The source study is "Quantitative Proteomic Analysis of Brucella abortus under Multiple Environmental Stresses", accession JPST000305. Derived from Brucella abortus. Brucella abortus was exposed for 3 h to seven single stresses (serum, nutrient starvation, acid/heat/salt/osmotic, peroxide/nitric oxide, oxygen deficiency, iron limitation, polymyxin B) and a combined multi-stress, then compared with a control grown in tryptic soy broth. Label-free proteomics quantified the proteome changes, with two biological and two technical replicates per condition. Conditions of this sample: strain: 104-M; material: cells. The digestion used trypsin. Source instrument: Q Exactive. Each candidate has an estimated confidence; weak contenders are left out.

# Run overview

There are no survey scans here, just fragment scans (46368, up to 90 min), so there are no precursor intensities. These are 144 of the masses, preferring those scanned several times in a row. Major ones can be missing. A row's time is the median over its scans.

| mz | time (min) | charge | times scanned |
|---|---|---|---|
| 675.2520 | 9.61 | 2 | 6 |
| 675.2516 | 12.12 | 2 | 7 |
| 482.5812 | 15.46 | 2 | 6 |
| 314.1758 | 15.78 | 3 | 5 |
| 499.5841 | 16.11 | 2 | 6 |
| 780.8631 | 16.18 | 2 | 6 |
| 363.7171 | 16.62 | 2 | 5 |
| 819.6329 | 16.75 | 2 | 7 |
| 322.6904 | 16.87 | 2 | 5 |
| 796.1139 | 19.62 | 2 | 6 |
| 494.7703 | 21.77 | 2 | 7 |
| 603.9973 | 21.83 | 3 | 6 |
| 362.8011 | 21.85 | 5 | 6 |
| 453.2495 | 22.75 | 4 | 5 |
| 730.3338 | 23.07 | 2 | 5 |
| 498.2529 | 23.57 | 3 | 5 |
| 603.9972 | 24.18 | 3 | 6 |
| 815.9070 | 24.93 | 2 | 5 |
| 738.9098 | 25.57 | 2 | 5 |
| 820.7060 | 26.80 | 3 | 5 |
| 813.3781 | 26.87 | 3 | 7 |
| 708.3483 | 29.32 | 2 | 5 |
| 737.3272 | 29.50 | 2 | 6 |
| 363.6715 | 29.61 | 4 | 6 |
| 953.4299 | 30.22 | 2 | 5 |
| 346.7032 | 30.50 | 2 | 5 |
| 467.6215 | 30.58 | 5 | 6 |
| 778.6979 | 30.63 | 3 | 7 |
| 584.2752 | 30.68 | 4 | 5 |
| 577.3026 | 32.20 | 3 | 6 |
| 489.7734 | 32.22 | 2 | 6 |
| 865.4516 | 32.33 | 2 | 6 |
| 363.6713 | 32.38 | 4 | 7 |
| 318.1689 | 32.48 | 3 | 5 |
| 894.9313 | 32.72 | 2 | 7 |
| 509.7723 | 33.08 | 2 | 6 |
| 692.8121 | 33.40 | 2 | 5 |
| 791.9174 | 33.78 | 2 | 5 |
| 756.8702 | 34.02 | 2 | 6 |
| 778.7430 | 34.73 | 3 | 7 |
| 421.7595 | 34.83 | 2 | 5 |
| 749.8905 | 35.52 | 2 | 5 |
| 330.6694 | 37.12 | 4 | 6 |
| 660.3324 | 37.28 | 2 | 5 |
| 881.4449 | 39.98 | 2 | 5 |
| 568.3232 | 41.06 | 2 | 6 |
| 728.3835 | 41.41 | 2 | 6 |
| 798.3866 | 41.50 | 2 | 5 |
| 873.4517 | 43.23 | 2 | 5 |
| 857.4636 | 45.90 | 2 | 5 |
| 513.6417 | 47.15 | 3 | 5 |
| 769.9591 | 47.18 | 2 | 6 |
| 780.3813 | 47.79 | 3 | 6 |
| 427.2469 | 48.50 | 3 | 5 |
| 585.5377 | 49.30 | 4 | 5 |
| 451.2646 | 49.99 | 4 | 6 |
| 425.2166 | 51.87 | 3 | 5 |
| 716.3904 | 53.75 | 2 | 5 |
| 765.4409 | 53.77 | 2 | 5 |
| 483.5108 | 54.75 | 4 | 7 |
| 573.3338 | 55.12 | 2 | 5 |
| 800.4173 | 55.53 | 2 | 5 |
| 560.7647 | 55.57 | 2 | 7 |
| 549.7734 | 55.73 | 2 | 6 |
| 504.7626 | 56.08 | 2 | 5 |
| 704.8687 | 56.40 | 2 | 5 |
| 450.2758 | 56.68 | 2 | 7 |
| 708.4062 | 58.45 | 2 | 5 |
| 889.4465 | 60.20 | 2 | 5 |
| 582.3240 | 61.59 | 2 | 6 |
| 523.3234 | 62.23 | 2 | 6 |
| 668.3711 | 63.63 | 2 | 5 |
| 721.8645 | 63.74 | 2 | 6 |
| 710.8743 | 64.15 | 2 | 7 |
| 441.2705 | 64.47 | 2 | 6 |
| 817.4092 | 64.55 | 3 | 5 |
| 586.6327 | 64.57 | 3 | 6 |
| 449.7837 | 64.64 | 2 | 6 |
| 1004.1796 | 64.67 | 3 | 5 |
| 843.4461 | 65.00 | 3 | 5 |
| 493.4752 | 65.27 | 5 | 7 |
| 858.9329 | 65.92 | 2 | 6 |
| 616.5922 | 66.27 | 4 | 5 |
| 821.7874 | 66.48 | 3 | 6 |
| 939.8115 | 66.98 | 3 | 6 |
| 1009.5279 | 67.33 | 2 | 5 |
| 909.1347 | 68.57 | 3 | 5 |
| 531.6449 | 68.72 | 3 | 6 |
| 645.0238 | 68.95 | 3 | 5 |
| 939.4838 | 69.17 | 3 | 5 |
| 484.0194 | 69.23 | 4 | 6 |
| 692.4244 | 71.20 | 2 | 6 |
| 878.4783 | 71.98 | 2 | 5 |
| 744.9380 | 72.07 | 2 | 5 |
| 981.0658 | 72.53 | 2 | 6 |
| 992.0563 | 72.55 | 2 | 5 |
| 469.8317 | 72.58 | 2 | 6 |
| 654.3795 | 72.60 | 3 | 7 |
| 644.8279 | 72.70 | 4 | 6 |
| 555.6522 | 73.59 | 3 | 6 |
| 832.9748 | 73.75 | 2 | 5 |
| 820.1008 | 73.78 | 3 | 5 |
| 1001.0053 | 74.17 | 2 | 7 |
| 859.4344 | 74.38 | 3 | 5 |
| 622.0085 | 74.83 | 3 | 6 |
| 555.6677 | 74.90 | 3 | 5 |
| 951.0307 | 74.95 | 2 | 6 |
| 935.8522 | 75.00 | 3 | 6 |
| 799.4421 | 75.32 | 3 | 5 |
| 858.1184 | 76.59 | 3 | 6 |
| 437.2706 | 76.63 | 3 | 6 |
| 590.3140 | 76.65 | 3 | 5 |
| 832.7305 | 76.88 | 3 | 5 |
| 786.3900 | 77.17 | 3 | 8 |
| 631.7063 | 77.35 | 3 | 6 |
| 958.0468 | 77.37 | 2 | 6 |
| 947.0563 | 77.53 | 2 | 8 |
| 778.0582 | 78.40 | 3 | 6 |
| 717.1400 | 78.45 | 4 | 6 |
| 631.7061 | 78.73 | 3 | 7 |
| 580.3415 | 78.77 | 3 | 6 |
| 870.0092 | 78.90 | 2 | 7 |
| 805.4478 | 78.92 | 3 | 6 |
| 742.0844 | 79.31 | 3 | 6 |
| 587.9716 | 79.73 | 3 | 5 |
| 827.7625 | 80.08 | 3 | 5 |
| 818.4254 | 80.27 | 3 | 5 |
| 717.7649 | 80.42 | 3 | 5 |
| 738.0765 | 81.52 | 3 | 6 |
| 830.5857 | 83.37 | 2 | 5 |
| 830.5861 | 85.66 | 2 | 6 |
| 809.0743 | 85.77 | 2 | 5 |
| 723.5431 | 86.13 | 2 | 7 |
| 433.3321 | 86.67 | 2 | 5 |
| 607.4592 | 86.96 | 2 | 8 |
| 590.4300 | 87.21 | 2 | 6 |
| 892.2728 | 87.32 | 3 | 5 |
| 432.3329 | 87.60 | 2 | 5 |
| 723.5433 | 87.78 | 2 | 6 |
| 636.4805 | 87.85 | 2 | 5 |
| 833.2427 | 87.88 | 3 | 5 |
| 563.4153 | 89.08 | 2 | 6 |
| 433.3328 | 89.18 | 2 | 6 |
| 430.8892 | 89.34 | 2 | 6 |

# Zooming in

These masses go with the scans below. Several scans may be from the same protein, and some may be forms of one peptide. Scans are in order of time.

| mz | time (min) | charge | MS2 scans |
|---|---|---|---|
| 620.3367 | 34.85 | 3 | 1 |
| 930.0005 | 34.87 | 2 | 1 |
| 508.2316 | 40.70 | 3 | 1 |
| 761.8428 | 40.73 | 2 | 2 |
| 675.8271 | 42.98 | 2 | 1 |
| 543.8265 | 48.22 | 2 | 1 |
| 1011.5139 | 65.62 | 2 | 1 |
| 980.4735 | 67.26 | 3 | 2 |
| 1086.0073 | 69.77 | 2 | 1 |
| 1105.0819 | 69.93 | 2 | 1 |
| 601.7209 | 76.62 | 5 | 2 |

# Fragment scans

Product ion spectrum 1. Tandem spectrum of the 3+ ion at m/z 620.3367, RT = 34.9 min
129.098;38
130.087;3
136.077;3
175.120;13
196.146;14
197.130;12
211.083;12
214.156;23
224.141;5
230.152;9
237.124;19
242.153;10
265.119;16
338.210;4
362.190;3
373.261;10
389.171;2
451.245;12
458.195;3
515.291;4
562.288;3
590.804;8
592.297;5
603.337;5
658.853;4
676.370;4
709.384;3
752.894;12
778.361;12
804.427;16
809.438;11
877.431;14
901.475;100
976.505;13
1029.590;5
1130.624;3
Match: QILSTDATKPGATSDVVR
Chance of being right: 0.99
Annotated peaks: y1 175.120 | a2 214.156 | b2-H2O 224.141 | internal-TK 230.152 | b2 242.153 | b3-NH3 338.210 | y3 373.261 | internal-TDAT 389.171 | y9²⁺ 451.245 | y10²⁺ 515.291 | y13²⁺ 658.853 | y6 676.370 | y14²⁺ 709.384 | y15²⁺ 752.894 | y8 804.427 | y16²⁺ 809.438 | y9 901.475 | y10 1029.590 | y11 1130.624

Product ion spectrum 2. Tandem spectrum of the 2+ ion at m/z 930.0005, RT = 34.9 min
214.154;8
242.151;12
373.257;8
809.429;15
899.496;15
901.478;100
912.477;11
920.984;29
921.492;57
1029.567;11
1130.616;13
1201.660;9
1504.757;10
The same neutral mass as scan 1, at another charge and at about the same time. Recurring here: scan 1's b2, y3, y9, y10, y11 and y16²⁺.
Match: QILSTDATKPGATSDVVR
Chance of being right: 0.90
Annotated peaks: a2 214.154 | b2 242.151 | y3 373.257 | y16²⁺ 809.429 | y9 901.478 | parent-H2O²⁺ 920.984 | parent-NH3²⁺ 921.492 | y10 1029.567 | y11 1130.616 | y12 1201.660 | y15 1504.757

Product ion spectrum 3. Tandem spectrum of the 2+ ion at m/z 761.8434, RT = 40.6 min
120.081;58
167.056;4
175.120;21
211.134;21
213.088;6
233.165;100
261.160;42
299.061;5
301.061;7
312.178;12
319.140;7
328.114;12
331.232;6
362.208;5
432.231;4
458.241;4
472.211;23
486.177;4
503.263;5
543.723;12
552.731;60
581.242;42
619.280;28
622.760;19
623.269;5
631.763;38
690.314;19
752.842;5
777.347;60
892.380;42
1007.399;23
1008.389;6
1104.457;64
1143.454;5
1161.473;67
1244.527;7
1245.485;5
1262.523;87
Match: FITGPDDSAFC[Carbamidomethyl]HR
Chance of being right: 0.99
Annotated peaks: imm. F 120.081 | y1 175.120 | internal-PD 213.088 | a2 233.165 | b2 261.160 | y2 312.178 | internal-PDD 328.114 | b3 362.208 | y3 472.211 | y9-H2O²⁺ 543.723 | y9²⁺ 552.731 | y10²⁺ 581.242 | y4 619.280 | y11-H2O²⁺ 622.760 | y11²⁺ 631.763 | y5 690.314 | parent-H2O²⁺ 752.842 | y6 777.347 | y7 892.380 | y8 1007.399 | y9 1104.457 | y10-H2O 1143.454 | y10 1161.473 | y11-H2O 1244.527 | y11-NH3 1245.485 | y11 1262.523

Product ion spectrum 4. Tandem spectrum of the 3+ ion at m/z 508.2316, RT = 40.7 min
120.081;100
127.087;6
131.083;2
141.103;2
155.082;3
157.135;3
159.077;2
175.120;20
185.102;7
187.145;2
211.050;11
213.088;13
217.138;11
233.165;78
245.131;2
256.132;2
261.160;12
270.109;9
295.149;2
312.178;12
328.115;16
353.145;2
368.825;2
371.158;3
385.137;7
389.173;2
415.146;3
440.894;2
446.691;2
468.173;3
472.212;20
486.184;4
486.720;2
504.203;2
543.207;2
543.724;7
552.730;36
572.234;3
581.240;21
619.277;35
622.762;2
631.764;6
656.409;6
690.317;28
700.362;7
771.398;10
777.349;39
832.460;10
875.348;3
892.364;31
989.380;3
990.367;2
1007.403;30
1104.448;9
Same neutral mass as scan 3, at another charge and at about the same time. Recurring here: scan 3's y5, y6, y7, y8, y9, y9²⁺, y10²⁺ and y11²⁺.
Match: FITGPDDSAFC[Carbamidomethyl]HR
Chance of being right: 0.99
Annotated peaks: imm. F 120.081 | internal-GP-CO 127.087 | internal-TG-CO 131.083 | internal-GP 155.082 | internal-TG 159.077 | y1 175.120 | internal-PD 213.088 | a2 233.165 | b2 261.160 | internal-GPD 270.109 | y2-NH3 295.149 | y2 312.178 | internal-PDD 328.115 | internal-TGPD 371.158 | internal-GPDD 385.137 | y6²⁺ 389.173 | internal-PDDS 415.146 | y7²⁺ 446.691 | y3 472.212 | internal-PDDSA 486.184 | y8²⁺ 504.203 | y9-H2O²⁺ 543.724 | y9²⁺ 552.730 | y10-H2O²⁺ 572.234 | y10²⁺ 581.240 | y4 619.277 | y11-H2O²⁺ 622.762 | y11²⁺ 631.764 | y5 690.317 | y6 777.349 | y7-NH3 875.348 | y7 892.364 | y8-H2O 989.380 | y8-NH3 990.367 | y8 1007.403 | y9 1104.448

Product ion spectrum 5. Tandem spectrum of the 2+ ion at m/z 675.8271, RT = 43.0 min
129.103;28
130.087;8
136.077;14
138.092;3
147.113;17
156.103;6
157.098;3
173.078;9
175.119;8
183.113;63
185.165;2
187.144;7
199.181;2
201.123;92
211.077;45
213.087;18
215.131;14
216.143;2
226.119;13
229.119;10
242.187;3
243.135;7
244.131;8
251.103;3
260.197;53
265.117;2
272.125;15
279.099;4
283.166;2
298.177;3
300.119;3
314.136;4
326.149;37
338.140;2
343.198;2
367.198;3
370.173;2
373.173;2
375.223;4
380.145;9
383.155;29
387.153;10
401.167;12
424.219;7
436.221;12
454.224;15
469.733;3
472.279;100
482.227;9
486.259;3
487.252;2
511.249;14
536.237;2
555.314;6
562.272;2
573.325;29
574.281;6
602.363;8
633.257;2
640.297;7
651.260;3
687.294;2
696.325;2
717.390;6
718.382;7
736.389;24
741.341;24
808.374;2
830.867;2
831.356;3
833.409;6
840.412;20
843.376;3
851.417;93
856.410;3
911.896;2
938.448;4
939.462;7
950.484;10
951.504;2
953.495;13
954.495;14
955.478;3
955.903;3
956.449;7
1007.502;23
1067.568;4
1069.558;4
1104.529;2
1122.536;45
Match: EVDGVDYTPDIK
Chance of being right: 0.99
Annotated peaks: y1-H2O 129.103 | y1-NH3 130.087 | imm. Y 136.077 | y1 147.113 | internal-GV 157.098 | a2 201.123 | internal-PD 213.087 | b2 229.119 | y2-H2O 242.187 | internal-DY-CO 251.103 | y2 260.197 | internal-YT 265.117 | internal-VDG 272.125 | internal-DY 279.099 | internal-TPD 314.136 | a4 373.173 | y3 375.223 | internal-DYT 380.145 | b4-H2O 383.155 | internal-DGVD 387.153 | b4 401.167 | y4 472.279 | b5-H2O 482.227 | y5-H2O 555.314 | y5 573.325 | y6-H2O 718.382 | y6 736.389 | y7-H2O 833.409 | y7 851.417 | y8 950.484 | y9 1007.502 | y10-H2O 1104.529 | y10 1122.536

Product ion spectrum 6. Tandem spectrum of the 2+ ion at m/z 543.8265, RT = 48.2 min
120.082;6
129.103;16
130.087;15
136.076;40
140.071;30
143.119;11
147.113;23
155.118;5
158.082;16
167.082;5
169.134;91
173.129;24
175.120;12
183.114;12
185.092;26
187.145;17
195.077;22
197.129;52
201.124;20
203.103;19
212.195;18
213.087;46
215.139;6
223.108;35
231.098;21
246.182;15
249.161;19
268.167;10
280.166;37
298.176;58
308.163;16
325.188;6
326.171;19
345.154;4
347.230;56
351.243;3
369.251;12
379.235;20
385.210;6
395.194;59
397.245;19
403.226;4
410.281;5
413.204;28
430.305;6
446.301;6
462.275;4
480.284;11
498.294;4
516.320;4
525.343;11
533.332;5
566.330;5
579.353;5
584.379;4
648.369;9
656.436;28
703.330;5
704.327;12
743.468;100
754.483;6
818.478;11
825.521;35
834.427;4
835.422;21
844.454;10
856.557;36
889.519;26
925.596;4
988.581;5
Match: ETISIPVTVK
Chance of being right: 0.99
Annotated peaks: y1-H2O 129.103 | y1-NH3 130.087 | y1 147.113 | a2 203.103 | b2-H2O 213.087 | b2 231.098 | y2 246.182 | internal-SIP-H2O 280.166 | internal-SIP 298.176 | b3-H2O 326.171 | y3 347.230 | internal-SIPV 397.245 | b4-H2O 413.204 | y4 446.301 | y5-H2O 525.343 | y6 656.436 | y7 743.468 | y8 856.557

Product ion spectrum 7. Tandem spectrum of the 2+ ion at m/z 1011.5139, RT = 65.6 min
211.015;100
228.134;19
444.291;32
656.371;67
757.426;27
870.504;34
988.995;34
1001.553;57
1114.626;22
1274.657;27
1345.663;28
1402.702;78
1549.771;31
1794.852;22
Match: VQSGTFGAC[Carbamidomethyl]LMLTPDVVAR
Chance of being right: 0.99
Annotated peaks: b2 228.134 | y4 444.291 | y6 656.371 | y7 757.426 | y8 870.504 | y9 1001.553 | y10 1114.626 | y11 1274.657 | y13 1402.702 | y14 1549.771

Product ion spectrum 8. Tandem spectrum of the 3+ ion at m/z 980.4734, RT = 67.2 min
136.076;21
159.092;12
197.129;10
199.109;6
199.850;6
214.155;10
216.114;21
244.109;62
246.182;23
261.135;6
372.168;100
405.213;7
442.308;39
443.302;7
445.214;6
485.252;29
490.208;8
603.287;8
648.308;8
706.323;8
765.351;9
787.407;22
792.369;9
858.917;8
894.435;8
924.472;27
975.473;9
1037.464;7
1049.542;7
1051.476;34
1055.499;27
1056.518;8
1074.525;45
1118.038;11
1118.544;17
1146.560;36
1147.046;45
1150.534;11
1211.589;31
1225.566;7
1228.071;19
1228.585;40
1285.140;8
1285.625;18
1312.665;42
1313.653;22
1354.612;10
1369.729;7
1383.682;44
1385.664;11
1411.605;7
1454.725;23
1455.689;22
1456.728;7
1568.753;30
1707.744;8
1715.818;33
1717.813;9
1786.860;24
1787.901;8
Match: GWQLYGSPTYAFNAATGVMHC[Carbamidomethyl]GQPVVK
Chance of being right: 0.99
Annotated peaks: imm. Y 136.076 | imm. W 159.092 | internal-PV 197.129 | internal-PT 199.109 | a2 216.114 | b2 244.109 | y2 246.182 | b3 372.168 | internal-QLY 405.213 | y4 442.308 | b4 485.252 | b5 648.308 | y7 787.407 | b7 792.369 | y8 924.472 | y18²⁺ 975.473 | y9 1055.499 | y20²⁺ 1074.525 | y21²⁺ 1118.038 | y21²⁺+i 1118.544 | y22²⁺ 1146.560 | y11 1211.589 | y23²⁺ 1228.071 | y12 1312.665 | b12-NH3 1354.612 | y13 1383.682 | y14 1454.725 | y15 1568.753 | y16 1715.818 | y17 1786.860

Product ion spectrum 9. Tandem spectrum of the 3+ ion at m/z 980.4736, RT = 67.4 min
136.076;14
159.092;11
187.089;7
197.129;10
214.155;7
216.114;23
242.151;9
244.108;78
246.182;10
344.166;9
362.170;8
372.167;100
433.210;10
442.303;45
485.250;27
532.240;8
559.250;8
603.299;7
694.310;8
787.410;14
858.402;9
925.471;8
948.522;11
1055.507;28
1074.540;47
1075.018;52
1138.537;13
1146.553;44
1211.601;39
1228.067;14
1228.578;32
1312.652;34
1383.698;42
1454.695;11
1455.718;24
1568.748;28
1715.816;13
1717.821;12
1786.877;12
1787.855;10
Same precursor as scan 8 and at about the same time. Shared peaks include that scan's y12, y13, y15, y16, y17, y20²⁺, y22²⁺ and y23²⁺.
Match: GWQLYGSPTYAFNAATGVMHC[Carbamidomethyl]GQPVVK
Chance of being right: 0.99
Annotated peaks: imm. Y 136.076 | imm. W 159.092 | internal-PV 197.129 | internal-QL-CO 214.155 | a2 216.114 | internal-QL 242.151 | b2 244.108 | y2 246.182 | a3 344.166 | internal-PTY 362.170 | b3 372.167 | internal-PTYA 433.210 | y4 442.303 | b4 485.250 | y7 787.410 | y9 1055.507 | y20²⁺ 1074.540 | y22²⁺ 1146.553 | y11 1211.601 | y23²⁺ 1228.067 | y23²⁺+i 1228.578 | y12 1312.652 | y13 1383.698 | y15 1568.748 | y16 1715.816 | y17 1786.877

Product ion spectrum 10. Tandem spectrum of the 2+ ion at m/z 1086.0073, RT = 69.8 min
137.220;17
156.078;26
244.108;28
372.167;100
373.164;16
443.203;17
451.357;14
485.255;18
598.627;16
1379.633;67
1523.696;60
Compared with scan 8, this peptide measures about 768.40 Da lighter. The peaks in common include scan 8's b2, b3 and b4. Shifted by that mass: that scan's y8 to 156.078 (y1 here), y11 to 443.203 (y4 here).
Match: GWQLYGSPTYAFNAATGVMH
Chance of being right: 0.90
Annotated peaks: y1 156.078 | b2 244.108 | b3 372.167 | y4 443.203 | b4 485.255 | y13 1379.633 | y15 1523.696

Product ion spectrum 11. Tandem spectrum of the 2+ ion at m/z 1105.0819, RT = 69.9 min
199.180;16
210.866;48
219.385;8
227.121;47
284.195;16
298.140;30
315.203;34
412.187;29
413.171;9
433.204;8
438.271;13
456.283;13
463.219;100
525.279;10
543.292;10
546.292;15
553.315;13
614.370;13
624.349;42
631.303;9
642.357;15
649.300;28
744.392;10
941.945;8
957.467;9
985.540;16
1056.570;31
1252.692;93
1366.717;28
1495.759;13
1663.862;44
Match: LLGFDPAENPVALQLGGSDPAK
Chance of being right: 0.90
Annotated peaks: a2 199.180 | b3 284.195 | internal-PAE 298.140 | y3 315.203 | b5 546.292 | y7 631.303 | y8 744.392 | b9 957.467 | y10 985.540 | y11 1056.570 | y13 1252.692 | y14 1366.717 | y15 1495.759 | y17 1663.862

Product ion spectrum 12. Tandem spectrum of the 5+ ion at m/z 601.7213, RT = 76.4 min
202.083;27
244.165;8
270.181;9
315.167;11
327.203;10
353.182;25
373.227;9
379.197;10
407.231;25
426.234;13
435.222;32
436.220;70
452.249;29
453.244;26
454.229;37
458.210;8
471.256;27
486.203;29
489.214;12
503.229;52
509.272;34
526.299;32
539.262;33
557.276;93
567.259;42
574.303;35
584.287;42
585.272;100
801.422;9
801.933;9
Match: unidentified

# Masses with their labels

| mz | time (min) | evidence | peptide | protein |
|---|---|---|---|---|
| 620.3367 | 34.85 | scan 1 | QILSTDATKPGATSDVVR | dusA |
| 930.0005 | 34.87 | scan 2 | QILSTDATKPGATSDVVR | dusA |
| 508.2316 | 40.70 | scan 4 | FITGPDDSAFC[Carbamidomethyl]HR | DUF1737 domain-containing protein (Q579A1) |
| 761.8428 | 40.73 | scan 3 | FITGPDDSAFC[Carbamidomethyl]HR | DUF1737 domain-containing protein (Q579A1) |
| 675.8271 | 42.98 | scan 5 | EVDGVDYTPDIK | DUF1737 domain-containing protein (Q579A1) |
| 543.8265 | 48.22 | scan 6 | ETISIPVTVK | dusA |
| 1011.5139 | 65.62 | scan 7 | VQSGTFGAC[Carbamidomethyl]LMLTPDVVAR | dusA |
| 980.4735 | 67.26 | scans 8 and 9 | GWQLYGSPTYAFNAATGVMHC[Carbamidomethyl]GQPVVK | DUF1737 domain-containing protein (Q579A1) |
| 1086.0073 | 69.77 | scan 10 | GWQLYGSPTYAFNAATGVMH | DUF1737 domain-containing protein (Q579A1) |
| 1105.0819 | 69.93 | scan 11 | LLGFDPAENPVALQLGGSDPAK | dusA |
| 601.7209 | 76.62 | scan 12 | not assigned | - |

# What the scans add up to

- Scans 1, 2, 6, 7 and 11: 4 peptides of tRNA-dihydrouridine(20/20a) synthase (dusA, Q57DP3). These scans cover residues 63-84, 111-129, 136-145 and 309-326 of its 340 residues.
- Scans 3, 4, 5, 8, 9 and 10: 4 peptides of DUF1737 domain-containing protein (BruAb2_0352, Q579A1). These scans cover residues 6-18 and 26-64 of its 68 residues.